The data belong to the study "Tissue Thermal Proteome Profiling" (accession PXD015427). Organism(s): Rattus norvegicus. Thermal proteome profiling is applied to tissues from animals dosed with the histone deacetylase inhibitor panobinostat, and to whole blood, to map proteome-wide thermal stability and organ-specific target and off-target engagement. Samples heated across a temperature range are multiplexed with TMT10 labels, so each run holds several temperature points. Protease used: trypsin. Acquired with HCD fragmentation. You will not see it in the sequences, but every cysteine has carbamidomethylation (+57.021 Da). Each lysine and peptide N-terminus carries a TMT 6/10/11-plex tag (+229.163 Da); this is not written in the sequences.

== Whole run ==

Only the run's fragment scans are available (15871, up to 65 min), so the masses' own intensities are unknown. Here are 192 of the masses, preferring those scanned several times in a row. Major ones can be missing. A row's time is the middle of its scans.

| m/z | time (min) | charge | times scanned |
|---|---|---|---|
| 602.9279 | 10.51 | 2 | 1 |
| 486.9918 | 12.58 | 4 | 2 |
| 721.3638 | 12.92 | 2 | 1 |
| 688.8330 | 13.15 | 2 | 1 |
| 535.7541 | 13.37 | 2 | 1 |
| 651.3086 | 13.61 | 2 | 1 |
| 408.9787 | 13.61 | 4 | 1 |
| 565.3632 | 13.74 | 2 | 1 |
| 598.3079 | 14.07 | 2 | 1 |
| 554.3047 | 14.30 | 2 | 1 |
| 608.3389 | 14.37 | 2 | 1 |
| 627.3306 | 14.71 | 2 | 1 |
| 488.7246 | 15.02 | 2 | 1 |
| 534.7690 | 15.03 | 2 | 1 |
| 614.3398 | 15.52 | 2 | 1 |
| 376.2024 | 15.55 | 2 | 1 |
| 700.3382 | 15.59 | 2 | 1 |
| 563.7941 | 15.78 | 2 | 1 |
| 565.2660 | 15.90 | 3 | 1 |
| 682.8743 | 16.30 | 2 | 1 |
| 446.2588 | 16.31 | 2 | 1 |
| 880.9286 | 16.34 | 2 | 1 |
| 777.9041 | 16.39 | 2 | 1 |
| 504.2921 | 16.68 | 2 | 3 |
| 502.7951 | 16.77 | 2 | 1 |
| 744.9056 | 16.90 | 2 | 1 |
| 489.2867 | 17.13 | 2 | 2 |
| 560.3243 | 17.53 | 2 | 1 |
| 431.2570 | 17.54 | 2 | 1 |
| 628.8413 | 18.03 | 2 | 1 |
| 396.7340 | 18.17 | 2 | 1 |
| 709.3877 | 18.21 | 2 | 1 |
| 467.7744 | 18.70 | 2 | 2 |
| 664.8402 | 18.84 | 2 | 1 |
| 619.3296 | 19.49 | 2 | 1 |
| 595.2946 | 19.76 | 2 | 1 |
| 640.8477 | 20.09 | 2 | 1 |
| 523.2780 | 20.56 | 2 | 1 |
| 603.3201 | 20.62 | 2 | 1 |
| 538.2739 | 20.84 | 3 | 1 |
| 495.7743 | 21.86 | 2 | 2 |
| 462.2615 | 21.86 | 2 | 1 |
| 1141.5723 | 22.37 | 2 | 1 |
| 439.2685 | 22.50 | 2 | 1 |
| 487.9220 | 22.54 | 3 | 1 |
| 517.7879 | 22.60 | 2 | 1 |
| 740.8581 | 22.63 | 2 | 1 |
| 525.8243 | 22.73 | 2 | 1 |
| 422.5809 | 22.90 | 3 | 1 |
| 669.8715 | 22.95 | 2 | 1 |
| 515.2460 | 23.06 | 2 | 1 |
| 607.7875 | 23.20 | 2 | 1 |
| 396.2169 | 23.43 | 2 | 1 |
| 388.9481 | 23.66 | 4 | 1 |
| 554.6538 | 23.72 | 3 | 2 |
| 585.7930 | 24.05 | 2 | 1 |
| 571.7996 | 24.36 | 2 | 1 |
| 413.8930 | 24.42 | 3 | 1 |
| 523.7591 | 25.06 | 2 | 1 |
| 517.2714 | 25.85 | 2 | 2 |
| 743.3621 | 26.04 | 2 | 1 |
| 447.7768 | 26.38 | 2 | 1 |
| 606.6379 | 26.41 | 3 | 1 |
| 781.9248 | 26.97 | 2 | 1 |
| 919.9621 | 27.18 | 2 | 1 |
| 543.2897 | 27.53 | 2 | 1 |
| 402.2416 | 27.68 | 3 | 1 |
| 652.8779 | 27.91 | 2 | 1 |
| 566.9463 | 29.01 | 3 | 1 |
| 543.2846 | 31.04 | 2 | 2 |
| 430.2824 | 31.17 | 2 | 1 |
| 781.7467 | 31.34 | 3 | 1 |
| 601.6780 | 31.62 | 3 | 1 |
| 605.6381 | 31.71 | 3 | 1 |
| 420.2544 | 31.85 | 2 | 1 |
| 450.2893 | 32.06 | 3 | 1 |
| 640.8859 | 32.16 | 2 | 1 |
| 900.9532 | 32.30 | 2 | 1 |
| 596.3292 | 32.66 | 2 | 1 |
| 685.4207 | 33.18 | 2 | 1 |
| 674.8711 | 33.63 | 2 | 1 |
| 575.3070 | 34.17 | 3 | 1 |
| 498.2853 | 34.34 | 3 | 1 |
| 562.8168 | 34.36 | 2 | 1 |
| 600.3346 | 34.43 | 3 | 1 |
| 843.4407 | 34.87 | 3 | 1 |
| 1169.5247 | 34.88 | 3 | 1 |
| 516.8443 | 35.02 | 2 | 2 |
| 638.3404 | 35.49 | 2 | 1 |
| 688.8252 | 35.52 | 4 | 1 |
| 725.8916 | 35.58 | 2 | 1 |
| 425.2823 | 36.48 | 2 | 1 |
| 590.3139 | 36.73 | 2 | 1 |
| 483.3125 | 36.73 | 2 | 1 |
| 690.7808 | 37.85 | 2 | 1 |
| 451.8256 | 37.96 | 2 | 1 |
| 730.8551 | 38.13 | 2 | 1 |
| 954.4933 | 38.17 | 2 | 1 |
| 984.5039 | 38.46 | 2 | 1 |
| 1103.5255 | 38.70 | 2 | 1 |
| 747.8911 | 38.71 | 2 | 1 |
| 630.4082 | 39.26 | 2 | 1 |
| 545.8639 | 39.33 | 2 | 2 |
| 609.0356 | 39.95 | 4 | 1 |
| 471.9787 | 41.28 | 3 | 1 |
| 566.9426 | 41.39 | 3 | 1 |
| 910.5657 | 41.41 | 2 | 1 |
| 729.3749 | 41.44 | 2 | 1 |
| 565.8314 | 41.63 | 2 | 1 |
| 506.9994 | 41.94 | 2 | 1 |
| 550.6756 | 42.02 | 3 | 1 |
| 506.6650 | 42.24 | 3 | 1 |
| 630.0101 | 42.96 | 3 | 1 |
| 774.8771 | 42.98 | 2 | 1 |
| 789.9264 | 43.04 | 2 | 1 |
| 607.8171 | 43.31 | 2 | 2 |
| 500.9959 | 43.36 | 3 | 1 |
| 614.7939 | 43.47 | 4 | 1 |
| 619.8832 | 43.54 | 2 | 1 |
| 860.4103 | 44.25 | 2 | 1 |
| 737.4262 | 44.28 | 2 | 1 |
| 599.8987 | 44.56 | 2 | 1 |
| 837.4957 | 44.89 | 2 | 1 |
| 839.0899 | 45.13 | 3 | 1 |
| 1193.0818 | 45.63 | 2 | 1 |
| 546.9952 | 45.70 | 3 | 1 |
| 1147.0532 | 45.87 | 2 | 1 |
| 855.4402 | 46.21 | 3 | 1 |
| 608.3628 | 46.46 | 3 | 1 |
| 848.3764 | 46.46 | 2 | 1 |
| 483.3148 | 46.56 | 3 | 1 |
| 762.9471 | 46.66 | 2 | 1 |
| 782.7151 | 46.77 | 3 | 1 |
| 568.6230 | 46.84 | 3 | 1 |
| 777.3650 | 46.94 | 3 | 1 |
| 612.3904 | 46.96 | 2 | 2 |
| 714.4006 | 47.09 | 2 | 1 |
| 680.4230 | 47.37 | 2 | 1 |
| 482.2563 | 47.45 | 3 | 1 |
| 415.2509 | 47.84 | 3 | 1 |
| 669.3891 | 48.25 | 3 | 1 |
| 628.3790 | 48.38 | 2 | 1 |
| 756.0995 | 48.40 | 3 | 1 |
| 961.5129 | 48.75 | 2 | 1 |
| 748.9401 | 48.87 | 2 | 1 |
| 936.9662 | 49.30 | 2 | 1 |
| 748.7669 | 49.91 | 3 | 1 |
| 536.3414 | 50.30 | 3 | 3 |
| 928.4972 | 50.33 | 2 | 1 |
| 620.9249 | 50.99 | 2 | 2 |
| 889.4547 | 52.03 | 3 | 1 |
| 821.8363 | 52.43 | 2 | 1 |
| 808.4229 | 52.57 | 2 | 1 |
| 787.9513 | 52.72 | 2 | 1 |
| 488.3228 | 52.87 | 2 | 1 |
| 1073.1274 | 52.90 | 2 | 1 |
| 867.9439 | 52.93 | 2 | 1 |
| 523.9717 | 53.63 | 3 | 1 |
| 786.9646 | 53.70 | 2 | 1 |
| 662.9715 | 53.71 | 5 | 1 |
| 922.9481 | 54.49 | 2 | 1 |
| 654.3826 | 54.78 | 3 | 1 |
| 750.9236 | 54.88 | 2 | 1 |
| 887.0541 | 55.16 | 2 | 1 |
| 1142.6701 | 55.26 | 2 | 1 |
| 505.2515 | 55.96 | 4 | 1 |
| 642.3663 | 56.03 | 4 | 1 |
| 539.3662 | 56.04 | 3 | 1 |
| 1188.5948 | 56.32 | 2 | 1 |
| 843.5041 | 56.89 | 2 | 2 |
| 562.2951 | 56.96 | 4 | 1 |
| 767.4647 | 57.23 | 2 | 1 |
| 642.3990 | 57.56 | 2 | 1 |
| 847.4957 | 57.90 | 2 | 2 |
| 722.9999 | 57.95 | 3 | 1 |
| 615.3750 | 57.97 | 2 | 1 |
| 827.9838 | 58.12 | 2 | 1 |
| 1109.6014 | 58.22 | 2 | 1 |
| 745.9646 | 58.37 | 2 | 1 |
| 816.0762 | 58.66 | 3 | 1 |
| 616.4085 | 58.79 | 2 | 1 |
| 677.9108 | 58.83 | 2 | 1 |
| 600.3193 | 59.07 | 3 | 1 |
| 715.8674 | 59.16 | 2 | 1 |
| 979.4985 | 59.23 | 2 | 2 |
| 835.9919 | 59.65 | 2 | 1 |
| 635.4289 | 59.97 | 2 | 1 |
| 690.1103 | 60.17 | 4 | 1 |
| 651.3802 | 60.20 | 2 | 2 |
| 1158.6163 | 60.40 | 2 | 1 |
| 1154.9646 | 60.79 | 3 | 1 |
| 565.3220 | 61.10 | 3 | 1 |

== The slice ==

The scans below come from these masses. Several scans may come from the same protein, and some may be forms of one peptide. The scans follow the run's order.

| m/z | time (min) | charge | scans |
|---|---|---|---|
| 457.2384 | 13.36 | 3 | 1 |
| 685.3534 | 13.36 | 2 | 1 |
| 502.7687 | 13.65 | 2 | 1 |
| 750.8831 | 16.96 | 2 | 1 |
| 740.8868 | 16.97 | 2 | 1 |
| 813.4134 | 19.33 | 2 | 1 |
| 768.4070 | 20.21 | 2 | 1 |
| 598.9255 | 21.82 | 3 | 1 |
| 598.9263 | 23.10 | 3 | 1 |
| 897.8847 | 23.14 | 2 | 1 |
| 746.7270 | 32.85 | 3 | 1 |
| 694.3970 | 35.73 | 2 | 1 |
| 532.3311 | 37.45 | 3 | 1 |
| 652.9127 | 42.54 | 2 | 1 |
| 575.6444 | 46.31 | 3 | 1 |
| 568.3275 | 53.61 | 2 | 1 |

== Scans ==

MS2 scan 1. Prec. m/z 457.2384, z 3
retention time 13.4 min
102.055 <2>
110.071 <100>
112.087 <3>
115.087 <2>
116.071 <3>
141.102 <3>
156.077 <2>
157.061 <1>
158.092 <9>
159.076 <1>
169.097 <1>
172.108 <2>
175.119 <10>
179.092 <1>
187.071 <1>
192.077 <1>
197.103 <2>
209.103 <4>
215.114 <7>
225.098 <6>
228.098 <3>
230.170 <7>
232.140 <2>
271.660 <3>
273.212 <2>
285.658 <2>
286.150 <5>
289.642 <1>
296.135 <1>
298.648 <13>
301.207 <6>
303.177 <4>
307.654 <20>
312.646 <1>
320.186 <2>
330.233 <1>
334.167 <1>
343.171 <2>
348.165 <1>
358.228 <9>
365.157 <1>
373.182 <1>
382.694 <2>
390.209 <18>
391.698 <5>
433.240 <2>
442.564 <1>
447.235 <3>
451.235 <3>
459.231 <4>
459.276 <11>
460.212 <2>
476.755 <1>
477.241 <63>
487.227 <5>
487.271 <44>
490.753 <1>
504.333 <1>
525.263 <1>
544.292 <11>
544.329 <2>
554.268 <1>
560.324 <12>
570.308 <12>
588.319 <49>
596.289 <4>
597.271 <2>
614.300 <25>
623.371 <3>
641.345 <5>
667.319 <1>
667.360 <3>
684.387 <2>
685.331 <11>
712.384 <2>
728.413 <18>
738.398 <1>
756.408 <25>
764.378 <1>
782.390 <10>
Putative peptide: AGETPAHSSAGR
Confidence: 99%
Protein: WASH complex subunit 2 (Washc2, Q80X08)
Peak assignments: y1 (175.119); y2 (232.140); y3 (303.177); y4 (390.209); y5 (477.241); y6 (614.300); y6++ (307.654); y7 (685.331); y7++ (343.171); y8 (782.390); y8++ (391.698); b1 (301.207); b2 (358.228); b3 (487.271); b4 (588.319); b6 (756.408); b7++ (447.235); b8++ (490.753); y1-NH3 (158.092); y2-NH3 (215.114); y3-NH3 (286.150); y4-NH3 (373.182); y5-H2O (459.231); y5-NH3 (460.212); y6-H2O (596.289); y6-NH3 (597.271); y6-H2O++ (298.648); y7-H2O++ (334.167); y8-H2O (764.378); y8-H2O++ (382.694); b4-H2O (570.308); b5-H2O (667.360); b6-H2O (738.398); b9-H2O++ (525.263); a1 (273.212); a2 (330.233); a3 (459.276); a4 (560.324); a6 (728.413); precursor-H2O+++ (451.235); int PA-CO (141.102); int SA (159.076); int PA (169.097); int GE (187.071); int HS-CO (197.103); int AH (209.103); int HS (225.098); int AHS (296.135); Imm-E (102.055); Imm-H (110.071); Imm-R-NH3 (112.087); whole tag (230.170)

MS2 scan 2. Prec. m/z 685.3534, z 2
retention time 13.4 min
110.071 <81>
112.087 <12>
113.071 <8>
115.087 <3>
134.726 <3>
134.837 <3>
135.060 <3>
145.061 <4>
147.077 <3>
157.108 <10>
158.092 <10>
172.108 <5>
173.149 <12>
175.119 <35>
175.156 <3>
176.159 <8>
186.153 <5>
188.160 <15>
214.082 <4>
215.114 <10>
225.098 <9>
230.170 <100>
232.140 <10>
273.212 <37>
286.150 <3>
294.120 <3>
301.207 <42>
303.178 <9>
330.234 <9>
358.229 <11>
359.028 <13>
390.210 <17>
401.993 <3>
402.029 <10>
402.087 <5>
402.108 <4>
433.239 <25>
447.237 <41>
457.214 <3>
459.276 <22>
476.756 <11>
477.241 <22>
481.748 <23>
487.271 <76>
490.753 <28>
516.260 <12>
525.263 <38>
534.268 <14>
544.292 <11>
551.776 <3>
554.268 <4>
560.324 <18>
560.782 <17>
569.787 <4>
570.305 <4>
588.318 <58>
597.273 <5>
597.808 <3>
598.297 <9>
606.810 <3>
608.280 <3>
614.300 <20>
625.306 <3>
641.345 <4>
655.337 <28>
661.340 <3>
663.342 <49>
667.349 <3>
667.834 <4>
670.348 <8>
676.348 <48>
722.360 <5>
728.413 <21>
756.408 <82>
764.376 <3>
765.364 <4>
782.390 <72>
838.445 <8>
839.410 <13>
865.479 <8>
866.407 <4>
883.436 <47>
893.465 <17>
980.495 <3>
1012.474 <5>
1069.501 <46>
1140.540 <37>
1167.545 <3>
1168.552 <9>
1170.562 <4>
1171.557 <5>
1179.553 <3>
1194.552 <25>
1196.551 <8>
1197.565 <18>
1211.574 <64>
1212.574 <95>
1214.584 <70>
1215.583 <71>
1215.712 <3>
The same neutral mass as scan 1, in a different charge state and at about the same time. The peaks in common include scan 1's b8++, y1, y2, y3, y4, y5, y6 and y8.
Putative peptide: AGETPAHSSAGR
Confidence: 99%
Protein: WASH complex subunit 2 (Washc2, Q80X08)
Peak assignments: y1 (175.119); y2 (232.140); y3 (303.178); y4 (390.210); y5 (477.241); y6 (614.300); y8 (782.390); y9 (883.436); y10 (1012.474); y11 (1069.501); b1 (301.207); b2 (358.229); b3 (487.271); b4 (588.318); b6 (756.408); b7 (893.465); b7++ (447.237); b8 (980.495); b8++ (490.753); b9++ (534.268); b10++ (569.787); b11++ (598.297); y1-H2O (157.108); y1-NH3 (158.092); y2-NH3 (215.114); y3-NH3 (286.150); y6-NH3 (597.273); y8-H2O (764.376); y8-NH3 (765.364); y9-NH3 (866.407); b4-H2O (570.305); b8-H2O++ (481.748); b9-H2O++ (525.263); b10-H2O++ (560.782); a1 (273.212); a2 (330.234); a3 (459.276); a4 (560.324); a6 (728.413); precursor-H2O++ (676.348); int HS (225.098); Imm-H (110.071); Imm-R-NH3 (112.087); whole tag (230.170)

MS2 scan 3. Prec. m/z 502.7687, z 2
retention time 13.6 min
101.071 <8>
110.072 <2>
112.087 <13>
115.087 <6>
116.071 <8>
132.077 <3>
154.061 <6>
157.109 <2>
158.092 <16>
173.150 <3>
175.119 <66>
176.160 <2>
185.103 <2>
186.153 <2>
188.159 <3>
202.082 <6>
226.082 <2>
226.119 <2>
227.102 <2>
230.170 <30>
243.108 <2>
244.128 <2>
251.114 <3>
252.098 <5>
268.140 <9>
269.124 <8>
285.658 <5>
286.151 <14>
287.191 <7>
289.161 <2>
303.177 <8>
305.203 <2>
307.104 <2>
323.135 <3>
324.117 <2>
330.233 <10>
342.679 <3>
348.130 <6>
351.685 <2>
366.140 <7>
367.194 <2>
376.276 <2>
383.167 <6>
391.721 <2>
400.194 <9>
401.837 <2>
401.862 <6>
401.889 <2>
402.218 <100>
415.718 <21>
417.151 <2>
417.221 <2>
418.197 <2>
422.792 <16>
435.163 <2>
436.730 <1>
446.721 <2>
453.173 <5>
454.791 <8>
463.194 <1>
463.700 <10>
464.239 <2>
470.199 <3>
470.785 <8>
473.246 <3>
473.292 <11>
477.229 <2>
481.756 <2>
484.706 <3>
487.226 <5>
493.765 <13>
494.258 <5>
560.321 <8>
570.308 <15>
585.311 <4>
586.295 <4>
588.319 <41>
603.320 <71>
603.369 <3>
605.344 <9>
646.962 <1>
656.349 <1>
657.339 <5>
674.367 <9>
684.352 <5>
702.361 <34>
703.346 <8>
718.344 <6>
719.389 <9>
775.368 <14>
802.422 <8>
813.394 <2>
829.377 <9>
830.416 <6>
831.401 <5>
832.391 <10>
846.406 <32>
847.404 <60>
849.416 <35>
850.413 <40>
Putative peptide: GDVSNQR
Confidence: 95%
Protein: WASH complex subunit 2 (Washc2, Q80X08)
Peak assignments: y1 (175.119); y2 (303.177); y3 (417.221); y5 (603.320); y6 (718.344); b1 (287.191); b2 (402.218); b4 (588.319); b5 (702.361); b6 (830.416); y1-H2O (157.109); y1-NH3 (158.092); y2-NH3 (286.151); y3-NH3 (400.194); y4-NH3 (487.226); y5-H2O (585.311); y5-NH3 (586.295); b4-H2O (570.308); b5-H2O (684.352); b6-NH3 (813.394); a3 (473.292); a4 (560.321); a5 (674.367); a6 (802.422); precursor-H2O++ (493.765); precursor-NH3++ (494.258); int SN (202.082); int NQ (243.108); Imm-Q (101.071); Imm-R-NH3 (112.087); whole tag (230.170)

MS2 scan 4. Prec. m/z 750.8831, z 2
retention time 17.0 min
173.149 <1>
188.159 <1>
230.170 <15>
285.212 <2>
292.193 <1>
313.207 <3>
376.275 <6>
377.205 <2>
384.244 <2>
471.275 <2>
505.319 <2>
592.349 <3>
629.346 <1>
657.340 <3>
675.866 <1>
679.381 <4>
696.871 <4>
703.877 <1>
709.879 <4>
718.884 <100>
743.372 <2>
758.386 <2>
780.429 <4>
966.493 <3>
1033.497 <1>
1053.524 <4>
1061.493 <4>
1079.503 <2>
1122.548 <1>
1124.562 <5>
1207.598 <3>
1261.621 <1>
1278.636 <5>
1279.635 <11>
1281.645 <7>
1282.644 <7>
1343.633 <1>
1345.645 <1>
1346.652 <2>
Putative peptide: M(ox)ASGETSSEK
Confidence: 90%
Protein: WASH complex subunit 2 (Washc2, Q80X08)
Peak assignments: y1 (376.275); y2 (505.319); y3 (592.349); y4 (679.381); y5 (780.429); y7 (966.493); y8 (1053.524); y9 (1124.562); b1 (377.205); b2-CH4SO (384.244); b3-CH4SO (471.275); b5-CH4SO (657.340); b6-CH4SO (758.386); b9-CH4SO (1061.493); precursor-CH4SO++ (718.884); whole tag (230.170)

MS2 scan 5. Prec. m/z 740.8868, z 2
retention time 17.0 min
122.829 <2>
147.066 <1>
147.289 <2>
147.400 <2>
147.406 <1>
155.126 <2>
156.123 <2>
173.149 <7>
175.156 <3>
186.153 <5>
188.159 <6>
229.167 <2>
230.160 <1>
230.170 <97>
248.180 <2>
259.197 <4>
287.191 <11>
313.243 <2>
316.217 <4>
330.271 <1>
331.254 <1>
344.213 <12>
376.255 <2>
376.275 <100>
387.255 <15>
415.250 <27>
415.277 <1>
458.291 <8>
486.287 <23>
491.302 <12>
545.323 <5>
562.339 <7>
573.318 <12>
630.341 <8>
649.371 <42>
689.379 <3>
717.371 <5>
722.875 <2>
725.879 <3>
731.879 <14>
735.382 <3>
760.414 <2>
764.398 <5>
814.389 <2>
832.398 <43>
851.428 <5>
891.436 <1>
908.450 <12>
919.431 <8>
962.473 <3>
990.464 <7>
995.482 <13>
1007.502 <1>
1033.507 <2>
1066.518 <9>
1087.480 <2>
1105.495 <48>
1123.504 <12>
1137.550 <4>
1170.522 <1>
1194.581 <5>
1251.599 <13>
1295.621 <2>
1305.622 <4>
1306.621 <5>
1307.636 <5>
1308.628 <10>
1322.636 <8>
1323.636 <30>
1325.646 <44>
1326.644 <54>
Putative peptide: GGAASGSDSADK
Confidence: 99%
Protein: Peptidyl-prolyl cis-trans isomerase (Pin4, A6IQE1)
Peak assignments: y1 (376.275); y2 (491.302); y3 (562.339); y4 (649.371); y5 (764.398); y6 (851.428); y7 (908.450); y8 (995.482); y9 (1066.518); y10 (1137.550); y11 (1194.581); b1 (287.191); b2 (344.213); b3 (415.250); b4 (486.287); b5 (573.318); b6 (630.341); b7 (717.371); b8 (832.398); b9 (919.431); b10 (990.464); b11 (1105.495); b8-H2O (814.389); b11-H2O (1087.480); a1 (259.197); a2 (316.217); a3 (387.255); a4 (458.291); a5 (545.323); a7 (689.379); a9 (891.436); a10 (962.473); precursor-H2O++ (731.879); whole tag (230.170)

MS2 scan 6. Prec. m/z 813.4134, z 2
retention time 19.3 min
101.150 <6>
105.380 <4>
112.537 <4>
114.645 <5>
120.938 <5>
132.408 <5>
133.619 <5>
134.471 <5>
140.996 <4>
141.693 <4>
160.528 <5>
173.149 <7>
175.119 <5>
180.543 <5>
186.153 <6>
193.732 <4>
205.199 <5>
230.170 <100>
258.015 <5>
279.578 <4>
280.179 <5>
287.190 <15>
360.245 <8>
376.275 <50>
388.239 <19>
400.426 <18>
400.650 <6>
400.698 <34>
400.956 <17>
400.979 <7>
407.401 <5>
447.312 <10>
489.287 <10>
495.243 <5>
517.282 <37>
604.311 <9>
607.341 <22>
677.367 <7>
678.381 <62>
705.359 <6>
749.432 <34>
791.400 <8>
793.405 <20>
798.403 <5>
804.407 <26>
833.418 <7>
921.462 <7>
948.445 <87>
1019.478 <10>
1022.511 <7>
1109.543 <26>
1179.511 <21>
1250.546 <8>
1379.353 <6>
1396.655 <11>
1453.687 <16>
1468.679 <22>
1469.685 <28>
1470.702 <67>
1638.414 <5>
Putative peptide: GTESTQDACAK
Confidence: 99%
Protein: Ankyrin repeat and sterile alpha motif domain containing 1A (Anks1a, A0A8I6AJG9)
Peak assignments: y1 (376.275); y2 (447.312); y3 (607.341); y4 (678.381); y5 (793.405); y6 (921.462); y7 (1022.511); y8 (1109.543); b1 (287.190); b2 (388.239); b3 (517.282); b4 (604.311); b5 (705.359); b6 (833.418); b7 (948.445); b8 (1019.478); b9 (1179.511); b10 (1250.546); a2 (360.245); a3 (489.287); a5 (677.367); precursor-H2O++ (804.407); whole tag (230.170)

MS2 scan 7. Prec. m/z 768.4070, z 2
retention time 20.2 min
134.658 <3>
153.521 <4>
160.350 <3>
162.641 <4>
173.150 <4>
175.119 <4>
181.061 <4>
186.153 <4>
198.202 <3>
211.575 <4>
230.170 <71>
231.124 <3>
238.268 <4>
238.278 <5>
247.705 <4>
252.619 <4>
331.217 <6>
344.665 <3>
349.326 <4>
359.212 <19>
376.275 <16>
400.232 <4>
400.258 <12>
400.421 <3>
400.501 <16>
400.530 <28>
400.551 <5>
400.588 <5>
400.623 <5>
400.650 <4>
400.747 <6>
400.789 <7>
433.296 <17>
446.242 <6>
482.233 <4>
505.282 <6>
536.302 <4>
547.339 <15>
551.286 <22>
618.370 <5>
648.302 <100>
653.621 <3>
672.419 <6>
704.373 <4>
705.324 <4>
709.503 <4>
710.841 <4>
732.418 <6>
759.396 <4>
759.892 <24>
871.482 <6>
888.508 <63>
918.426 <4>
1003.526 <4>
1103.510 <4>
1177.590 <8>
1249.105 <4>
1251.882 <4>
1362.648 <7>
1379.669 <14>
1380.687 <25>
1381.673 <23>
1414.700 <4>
Putative peptide: ESSN(deam)GVNANGK
Confidence: 99%
Protein: Glycogen phosphorylase, liver form (Pygl, P09811)
Peak assignments: y1 (376.275); y2 (433.296); y3 (547.339); y4 (618.370); y5 (732.418); y7 (888.508); y8 (1003.526); y10 (1177.590); b1 (359.212); b2 (446.242); b4 (648.302); b5 (705.324); b7 (918.426); b9 (1103.510); y7-NH3 (871.482); a1 (331.217); a3 (505.282); precursor-H2O++ (759.396); precursor-NH3++ (759.892); whole tag (230.170)

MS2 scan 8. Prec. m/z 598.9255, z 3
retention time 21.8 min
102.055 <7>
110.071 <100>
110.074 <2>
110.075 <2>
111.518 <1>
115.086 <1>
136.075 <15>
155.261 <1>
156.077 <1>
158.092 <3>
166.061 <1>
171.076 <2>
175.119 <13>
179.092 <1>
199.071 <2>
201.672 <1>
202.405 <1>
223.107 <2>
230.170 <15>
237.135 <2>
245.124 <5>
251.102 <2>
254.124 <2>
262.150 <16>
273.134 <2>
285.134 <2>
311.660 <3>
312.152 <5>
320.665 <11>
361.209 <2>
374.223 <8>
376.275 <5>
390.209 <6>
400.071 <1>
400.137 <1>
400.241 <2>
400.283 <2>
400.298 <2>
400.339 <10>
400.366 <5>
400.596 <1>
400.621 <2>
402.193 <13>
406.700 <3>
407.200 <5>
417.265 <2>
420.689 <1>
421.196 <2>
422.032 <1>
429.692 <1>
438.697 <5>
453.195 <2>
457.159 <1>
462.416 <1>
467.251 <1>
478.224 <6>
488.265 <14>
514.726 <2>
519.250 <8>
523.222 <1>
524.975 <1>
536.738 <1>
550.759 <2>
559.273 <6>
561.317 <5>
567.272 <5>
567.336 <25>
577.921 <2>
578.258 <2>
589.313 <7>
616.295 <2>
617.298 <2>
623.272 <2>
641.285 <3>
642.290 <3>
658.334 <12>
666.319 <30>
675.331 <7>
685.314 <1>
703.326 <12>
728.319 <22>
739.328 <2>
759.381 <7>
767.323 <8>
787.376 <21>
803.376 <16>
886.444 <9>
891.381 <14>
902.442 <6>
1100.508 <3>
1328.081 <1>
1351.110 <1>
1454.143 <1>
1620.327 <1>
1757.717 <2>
Putative peptide: MM(ox)N(deam)GSHYSYSESR
Confidence: 90%
Protein: Parkinson disease protein 7 homolog (Park7, O88767)
Peak assignments: y1 (175.119); y2 (262.150); y4 (478.224); y5 (641.285); y6 (728.319); y7 (891.381); y8++ (514.726); b1 (361.209); b3 (623.272); b5 (767.323); y1-NH3 (158.092); y2-NH3 (245.124); b3-CH4SO (559.273); b4-CH4SO (616.295); b5-CH4SO (703.326); a5 (739.328); Imm-E (102.055); Imm-H (110.071); Imm-Y (136.075); whole tag (230.170)

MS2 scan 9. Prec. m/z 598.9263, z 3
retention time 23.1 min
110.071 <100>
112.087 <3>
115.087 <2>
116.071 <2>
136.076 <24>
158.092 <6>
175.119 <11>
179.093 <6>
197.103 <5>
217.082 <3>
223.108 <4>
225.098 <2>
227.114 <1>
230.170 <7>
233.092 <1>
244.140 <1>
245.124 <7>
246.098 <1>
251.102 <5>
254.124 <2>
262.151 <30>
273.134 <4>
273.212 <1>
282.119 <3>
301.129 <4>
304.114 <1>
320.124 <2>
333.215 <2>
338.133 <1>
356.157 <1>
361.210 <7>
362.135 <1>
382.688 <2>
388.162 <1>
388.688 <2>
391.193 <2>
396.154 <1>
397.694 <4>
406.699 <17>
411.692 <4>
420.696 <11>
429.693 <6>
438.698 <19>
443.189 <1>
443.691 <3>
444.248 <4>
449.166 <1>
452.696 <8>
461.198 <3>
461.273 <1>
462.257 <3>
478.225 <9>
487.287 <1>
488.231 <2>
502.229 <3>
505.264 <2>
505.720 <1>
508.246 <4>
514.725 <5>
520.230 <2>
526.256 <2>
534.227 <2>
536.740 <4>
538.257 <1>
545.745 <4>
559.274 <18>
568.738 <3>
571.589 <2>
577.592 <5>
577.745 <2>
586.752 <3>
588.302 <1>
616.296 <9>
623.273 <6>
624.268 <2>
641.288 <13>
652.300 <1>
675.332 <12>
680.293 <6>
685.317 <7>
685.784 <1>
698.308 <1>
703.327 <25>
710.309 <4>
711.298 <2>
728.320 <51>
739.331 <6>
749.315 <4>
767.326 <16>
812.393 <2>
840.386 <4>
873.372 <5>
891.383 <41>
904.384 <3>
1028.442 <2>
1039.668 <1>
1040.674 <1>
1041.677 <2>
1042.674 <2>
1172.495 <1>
The same precursor as scan 8. Shared peaks include scan 8's b5, y1, y2, y4, y5, y6, y7 and y8++.
Putative peptide: MM(ox)N(deam)GSHYSYSESR
Confidence: 95%
Protein: Parkinson disease protein 7 homolog (Park7, O88767)
Peak assignments: y1 (175.119); y2 (262.151); y3 (391.193); y4 (478.225); y5 (641.288); y6 (728.320); y7 (891.383); y8 (1028.442); y8++ (514.725); y10 (1172.495); y10++ (586.752); b1 (361.210); b2 (508.246); b3 (623.273); b4 (680.293); b5 (767.326); b6 (904.384); b6++ (452.696); b7++ (534.227); b8++ (577.745); y1-NH3 (158.092); y2-H2O (244.140); y2-NH3 (245.124); y4-NH3 (461.198); y5-NH3 (624.268); y6-H2O (710.309); y6-NH3 (711.298); y7-H2O (873.372); y8-H2O++ (505.720); b2-CH4SO (444.248); b3-CH4SO (559.274); b4-CH4SO (616.296); b5-CH4SO (703.327); b5-H2O (749.315); b6-CH4SO (840.386); b6-H2O++ (443.691); b8-H2O++ (568.738); a1 (333.215); a4 (652.300); a5 (739.331); precursor-CH4SO+++ (577.592); int SH-CO (197.103); int SE (217.082); int YS-CO (223.108); int SH (225.098); int YS-H2O (233.092); int YS (251.102); int HY-CO (273.134); int GSH (282.119); int HY (301.129); int SES (304.114); int SYS-H2O (320.124); int SYS (338.133); int SHY (388.162); Imm-H (110.071); Imm-R-NH3 (112.087); Imm-Y (136.076); whole tag (230.170)

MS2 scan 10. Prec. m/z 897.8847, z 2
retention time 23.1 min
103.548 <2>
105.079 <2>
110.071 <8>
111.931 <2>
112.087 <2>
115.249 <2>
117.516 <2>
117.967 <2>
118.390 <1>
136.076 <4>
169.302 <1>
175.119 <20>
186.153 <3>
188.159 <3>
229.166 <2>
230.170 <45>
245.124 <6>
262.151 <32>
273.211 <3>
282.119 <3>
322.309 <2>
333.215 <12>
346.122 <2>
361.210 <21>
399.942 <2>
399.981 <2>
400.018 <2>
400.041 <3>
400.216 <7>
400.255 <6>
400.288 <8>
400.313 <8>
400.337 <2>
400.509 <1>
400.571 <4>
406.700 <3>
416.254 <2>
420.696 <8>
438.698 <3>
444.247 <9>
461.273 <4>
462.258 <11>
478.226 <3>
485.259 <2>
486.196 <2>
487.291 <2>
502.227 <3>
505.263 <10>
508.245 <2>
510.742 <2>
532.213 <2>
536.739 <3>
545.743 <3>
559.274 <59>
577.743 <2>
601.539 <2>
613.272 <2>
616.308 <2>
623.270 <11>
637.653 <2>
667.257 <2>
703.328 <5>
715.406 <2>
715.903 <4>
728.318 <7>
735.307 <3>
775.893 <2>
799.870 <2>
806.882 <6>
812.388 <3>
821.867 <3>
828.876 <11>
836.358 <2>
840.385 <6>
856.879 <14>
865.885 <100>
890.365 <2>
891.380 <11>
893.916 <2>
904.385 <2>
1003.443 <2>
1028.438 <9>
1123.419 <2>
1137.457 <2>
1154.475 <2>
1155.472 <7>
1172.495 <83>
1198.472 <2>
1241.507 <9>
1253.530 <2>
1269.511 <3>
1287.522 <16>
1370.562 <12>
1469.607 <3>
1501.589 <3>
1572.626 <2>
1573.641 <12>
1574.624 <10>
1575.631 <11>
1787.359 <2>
Same neutral mass as scan 8, at another charge. Shared peaks include that scan's b1, b3, y1, y2, y4, y6 and y7.
Putative peptide: MM(ox)N(deam)GSHYSYSESR
Confidence: 95%
Protein: Parkinson disease protein 7 homolog (Park7, O88767)
Peak assignments: y1 (175.119); y2 (262.151); y4 (478.226); y6 (728.318); y7 (891.380); y8 (1028.438); y10 (1172.495); y11 (1287.522); b1 (361.210); b2 (508.245); b3 (623.270); b6 (904.385); b8 (1154.475); b8++ (577.743); y2-NH3 (245.124); y10-NH3 (1155.472); y11-H2O (1269.511); y12-CH4SO (1370.562); b2-CH4SO (444.247); b3-CH4SO (559.274); b5-CH4SO (703.328); b6-CH4SO (840.385); b7-CH4SO (1003.443); b8-NH3 (1137.457); a1 (333.215); precursor-CH4SO++ (865.885); int GSH (282.119); Imm-H (110.071); Imm-R-NH3 (112.087); Imm-Y (136.076); whole tag (230.170)

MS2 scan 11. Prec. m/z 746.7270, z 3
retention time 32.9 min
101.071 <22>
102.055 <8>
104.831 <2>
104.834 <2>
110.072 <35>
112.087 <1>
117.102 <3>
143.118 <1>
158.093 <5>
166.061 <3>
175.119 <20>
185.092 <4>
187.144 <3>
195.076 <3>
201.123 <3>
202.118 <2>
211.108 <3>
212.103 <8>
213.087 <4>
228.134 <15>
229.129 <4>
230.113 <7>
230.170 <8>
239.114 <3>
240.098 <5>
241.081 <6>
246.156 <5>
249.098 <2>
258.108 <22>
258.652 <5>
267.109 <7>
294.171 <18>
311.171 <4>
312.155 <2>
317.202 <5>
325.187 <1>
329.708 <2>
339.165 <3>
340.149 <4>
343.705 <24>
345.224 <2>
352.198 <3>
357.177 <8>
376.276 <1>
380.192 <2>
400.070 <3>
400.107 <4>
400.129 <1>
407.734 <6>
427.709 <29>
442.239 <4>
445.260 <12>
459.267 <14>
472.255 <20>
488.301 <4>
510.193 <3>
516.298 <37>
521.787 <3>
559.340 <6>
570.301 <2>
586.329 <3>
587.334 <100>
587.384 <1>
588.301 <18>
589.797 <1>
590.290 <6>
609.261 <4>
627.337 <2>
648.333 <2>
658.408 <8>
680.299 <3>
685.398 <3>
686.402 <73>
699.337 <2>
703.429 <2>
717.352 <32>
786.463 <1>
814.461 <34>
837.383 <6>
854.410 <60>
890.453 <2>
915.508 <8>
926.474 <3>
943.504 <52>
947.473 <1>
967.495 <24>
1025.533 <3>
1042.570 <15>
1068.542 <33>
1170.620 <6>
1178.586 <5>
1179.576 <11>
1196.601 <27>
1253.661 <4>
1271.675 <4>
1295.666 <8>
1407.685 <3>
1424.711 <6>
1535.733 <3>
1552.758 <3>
Putative peptide: SQAAVQEVQTIHEENVAR
Confidence: 99%
Protein: RNA polymerase II-associated protein 1 (Rpap1, Q3T1I9)
Peak assignments: y1 (175.119); y2 (246.156); y3 (345.224); y4 (459.267); y6 (717.352); y7 (854.410); y7++ (427.709); y8 (967.495); y9 (1068.542); y10 (1196.601); y11 (1295.666); y11++ (648.333); y12 (1424.711); y13 (1552.758); b1 (317.202); b2 (445.260); b3 (516.298); b4 (587.334); b5 (686.402); b6 (814.461); b7 (943.504); b8 (1042.570); b9 (1170.620); b10 (1271.675); b14++ (890.453); b15++ (947.473); y1-NH3 (158.093); y2-NH3 (229.129); y4-NH3 (442.239); y6-H2O (699.337); y7-NH3 (837.383); y10-H2O (1178.586); y10-NH3 (1179.576); y10-H2O++ (589.797); y10-NH3++ (590.290); y12-NH3 (1407.685); y13-NH3 (1535.733); b7-NH3 (926.474); b10-H2O (1253.661); a3 (488.301); a4 (559.340); a5 (658.408); a6 (786.463); a7 (915.508); int QT-CO (202.118); int QT-H2O (212.103); int VQ (228.134); int QT (230.113); int HE-CO (239.114); int QE-H2O (240.098); int HE-H2O (249.098); int QE (258.108); int HE (267.109); int VQE-H2O (339.165); int TIH (352.198); int VQE (357.177); int IHE (380.192); int HEEN (510.193); Imm-Q (101.071); Imm-E (102.055); Imm-H (110.072); Imm-R-NH3 (112.087); whole tag (230.170)

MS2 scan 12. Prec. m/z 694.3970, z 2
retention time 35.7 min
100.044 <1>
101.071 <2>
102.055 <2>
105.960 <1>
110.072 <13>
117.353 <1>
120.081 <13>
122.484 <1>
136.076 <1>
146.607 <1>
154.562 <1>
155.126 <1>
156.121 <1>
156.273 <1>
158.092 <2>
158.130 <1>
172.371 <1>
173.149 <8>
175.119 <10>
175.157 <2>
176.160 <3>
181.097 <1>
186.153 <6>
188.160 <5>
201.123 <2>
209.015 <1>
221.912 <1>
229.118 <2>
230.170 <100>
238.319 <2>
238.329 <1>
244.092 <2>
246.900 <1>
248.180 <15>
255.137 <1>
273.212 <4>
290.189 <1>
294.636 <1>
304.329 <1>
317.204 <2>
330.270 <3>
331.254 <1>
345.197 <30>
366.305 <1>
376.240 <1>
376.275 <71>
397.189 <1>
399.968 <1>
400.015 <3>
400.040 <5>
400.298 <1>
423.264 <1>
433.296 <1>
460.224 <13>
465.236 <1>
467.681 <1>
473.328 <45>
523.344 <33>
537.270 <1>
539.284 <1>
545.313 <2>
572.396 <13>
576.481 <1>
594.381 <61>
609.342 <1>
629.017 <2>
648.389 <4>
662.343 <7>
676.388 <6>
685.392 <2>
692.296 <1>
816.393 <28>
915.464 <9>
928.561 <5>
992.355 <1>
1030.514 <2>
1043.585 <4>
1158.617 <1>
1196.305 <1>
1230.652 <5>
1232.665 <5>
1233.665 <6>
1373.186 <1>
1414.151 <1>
Putative peptide: N(deam)DLQDVPK
Confidence: 95%
Protein: Spartin (Spart, E9PT90)
Peak assignments: y1 (376.275); y2 (473.328); y3 (572.396); y6 (928.561); y7 (1043.585); b1 (345.197); b2 (460.224); b5 (816.393); b6 (915.464); a1 (317.204); a3 (545.313); precursor-H2O++ (685.392); Imm-Q (101.071); whole tag (230.170)

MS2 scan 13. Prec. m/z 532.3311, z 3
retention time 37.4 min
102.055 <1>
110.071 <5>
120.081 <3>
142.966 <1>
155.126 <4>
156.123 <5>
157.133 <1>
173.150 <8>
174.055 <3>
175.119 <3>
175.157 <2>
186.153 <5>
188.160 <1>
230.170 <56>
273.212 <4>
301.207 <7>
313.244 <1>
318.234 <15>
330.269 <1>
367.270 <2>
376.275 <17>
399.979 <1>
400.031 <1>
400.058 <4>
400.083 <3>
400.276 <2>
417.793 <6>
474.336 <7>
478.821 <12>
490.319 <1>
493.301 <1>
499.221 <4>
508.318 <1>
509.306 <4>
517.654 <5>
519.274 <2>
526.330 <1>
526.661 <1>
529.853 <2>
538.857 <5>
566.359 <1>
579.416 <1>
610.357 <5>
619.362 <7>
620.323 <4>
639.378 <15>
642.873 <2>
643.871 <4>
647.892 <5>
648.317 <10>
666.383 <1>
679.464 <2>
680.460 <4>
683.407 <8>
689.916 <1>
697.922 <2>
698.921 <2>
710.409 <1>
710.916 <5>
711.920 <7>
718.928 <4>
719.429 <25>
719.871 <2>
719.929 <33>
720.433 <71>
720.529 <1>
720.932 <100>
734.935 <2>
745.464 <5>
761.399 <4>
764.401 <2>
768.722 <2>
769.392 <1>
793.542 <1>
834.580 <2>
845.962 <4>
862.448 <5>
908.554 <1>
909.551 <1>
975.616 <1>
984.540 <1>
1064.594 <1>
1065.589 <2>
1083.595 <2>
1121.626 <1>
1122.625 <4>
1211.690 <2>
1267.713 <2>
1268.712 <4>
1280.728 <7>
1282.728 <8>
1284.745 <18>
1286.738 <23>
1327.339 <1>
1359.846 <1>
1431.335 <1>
Putative peptide: AW(diox)EITKK
Confidence: 90%
Protein: Glycogen phosphorylase, liver form (Pygl, P09811) (or a close relative)
Peak assignments: y1 (376.275); y2++ (367.270); y3 (834.580); y3++ (417.793); y4++ (474.336); y5++ (538.857); y6++ (647.892); b1 (301.207); b2 (519.274); b3 (648.317); b4 (761.399); b5 (862.448); b6++ (610.357); y5-H2O++ (529.853); y6-NH3++ (639.378); a1 (273.212); a3 (620.323); precursor-H2O+++ (526.330); Imm-E (102.055); whole tag (230.170); precursor-H2O+++ iso1 (526.661)

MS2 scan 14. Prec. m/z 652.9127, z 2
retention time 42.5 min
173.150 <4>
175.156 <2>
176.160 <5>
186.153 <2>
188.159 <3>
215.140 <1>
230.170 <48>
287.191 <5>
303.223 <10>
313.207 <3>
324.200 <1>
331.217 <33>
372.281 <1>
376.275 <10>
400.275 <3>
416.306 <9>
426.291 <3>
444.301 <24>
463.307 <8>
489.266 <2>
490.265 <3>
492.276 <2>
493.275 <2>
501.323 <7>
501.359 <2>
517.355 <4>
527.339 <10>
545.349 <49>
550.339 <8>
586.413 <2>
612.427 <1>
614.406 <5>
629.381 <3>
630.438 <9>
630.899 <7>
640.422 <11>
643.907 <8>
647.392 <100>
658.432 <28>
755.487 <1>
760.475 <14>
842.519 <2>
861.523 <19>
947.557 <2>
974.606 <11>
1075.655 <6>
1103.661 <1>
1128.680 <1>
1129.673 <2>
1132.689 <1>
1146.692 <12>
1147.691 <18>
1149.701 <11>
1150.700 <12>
Putative peptide: TITLPSSK
Confidence: 99%
Protein: WASH complex subunit 2 (Washc2, Q80X08)
Peak assignments: y1 (376.275); y2 (463.307); y3 (550.339); y4 (647.392); y4++ (324.200); y5 (760.475); y6 (861.523); y7 (974.606); b1 (331.217); b2 (444.301); b3 (545.349); b4 (658.432); b5 (755.487); b6 (842.519); y4-H2O (629.381); b2-H2O (426.291); b3-H2O (527.339); b4-H2O (640.422); a1 (303.223); a2 (416.306); a3 (517.355); a4 (630.438); precursor-H2O++ (643.907); int IT (215.140); whole tag (230.170)

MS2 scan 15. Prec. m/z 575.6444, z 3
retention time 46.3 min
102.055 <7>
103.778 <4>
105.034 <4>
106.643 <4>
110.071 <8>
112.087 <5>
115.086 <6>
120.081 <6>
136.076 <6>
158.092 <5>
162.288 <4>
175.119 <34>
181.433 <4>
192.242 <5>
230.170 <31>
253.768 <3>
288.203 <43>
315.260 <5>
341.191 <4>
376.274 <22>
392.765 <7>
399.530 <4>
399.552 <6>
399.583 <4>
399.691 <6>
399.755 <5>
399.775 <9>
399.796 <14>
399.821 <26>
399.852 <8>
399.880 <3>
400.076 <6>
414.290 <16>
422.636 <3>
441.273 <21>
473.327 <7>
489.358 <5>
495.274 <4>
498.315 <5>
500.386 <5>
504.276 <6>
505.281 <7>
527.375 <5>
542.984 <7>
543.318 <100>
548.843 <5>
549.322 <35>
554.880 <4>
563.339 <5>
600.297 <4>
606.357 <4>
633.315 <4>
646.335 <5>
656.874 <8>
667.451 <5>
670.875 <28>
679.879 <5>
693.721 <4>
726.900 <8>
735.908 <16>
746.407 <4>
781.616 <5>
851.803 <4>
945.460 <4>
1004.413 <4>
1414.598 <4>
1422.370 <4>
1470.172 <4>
Putative peptide: unassigned

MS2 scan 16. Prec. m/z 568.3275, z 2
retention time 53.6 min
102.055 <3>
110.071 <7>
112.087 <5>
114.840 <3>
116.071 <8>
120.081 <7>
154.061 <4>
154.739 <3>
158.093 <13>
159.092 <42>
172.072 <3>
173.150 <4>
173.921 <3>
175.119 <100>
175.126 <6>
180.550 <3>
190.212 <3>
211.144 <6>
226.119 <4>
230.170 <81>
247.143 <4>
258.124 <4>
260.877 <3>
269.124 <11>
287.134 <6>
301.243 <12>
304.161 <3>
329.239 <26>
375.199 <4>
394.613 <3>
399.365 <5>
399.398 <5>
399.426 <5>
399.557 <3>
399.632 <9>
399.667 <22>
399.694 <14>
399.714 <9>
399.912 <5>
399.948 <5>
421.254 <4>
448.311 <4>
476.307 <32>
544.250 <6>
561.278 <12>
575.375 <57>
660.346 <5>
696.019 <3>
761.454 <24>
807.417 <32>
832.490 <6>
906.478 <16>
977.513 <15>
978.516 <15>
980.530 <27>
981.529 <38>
Putative peptide: VFVWAER
Confidence: 99%
Protein: Tenascin-N (Tnn, D3ZK14)
Peak assignments: y1 (175.119); y2 (304.161); y3 (375.199); y4 (561.278); y5 (660.346); y6 (807.417); b1 (329.239); b2 (476.307); b3 (575.375); b4 (761.454); b5 (832.490); y1-NH3 (158.093); y2-NH3 (287.134); y4-NH3 (544.250); a1 (301.243); a2 (448.311); int FV (247.143); int WA (258.124); Imm-E (102.055); Imm-R-NH3 (112.087); Imm-F (120.081); Imm-W (159.092); whole tag (230.170)

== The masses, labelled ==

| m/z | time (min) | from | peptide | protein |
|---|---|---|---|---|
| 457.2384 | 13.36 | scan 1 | AGETPAHSSAGR | Washc2 |
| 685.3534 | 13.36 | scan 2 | AGETPAHSSAGR | Washc2 |
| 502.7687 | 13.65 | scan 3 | GDVSNQR | Washc2 |
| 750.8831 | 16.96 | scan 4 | M(ox)ASGETSSEK | Washc2 |
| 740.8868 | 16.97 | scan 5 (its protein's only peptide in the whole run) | GGAASGSDSADK | Pin4 (rests on one peptide) |
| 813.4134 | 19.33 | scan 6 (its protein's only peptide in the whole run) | GTESTQDACAK | Anks1a (rests on one peptide) |
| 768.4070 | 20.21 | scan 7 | ESSN(deam)GVNANGK | Pygl |
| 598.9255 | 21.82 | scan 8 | MM(ox)N(deam)GSHYSYSESR | Park7 |
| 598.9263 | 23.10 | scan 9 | MM(ox)N(deam)GSHYSYSESR | Park7 |
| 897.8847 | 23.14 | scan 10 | MM(ox)N(deam)GSHYSYSESR | Park7 |
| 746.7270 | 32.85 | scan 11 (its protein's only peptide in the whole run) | SQAAVQEVQTIHEENVAR | Rpap1 (rests on one peptide) |
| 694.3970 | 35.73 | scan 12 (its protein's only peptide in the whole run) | N(deam)DLQDVPK | Spart (rests on one peptide) |
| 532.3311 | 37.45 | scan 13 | AW(diox)EITKK | Pygl (or a close relative) |
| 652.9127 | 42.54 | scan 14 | TITLPSSK | Washc2 |
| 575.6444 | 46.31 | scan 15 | unknown | - |
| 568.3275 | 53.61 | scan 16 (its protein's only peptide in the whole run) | VFVWAER | Tnn (rests on one peptide) |

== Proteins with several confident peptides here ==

- Scans 1, 2, 3, 4 and 14: 4 peptides of WASH complex subunit 2 (Washc2, Q80X08). These scans cover residues 294-300, 508-515, 1075-1084 and 1140-1151 of its 1328 residues.
- Scans 7 and 13: 2 peptides of Glycogen phosphorylase, liver form (Pygl, P09811). These scans cover residues 365-371 and 840-850 of its 850 residues. 1 of the peptides could also come from a close relative.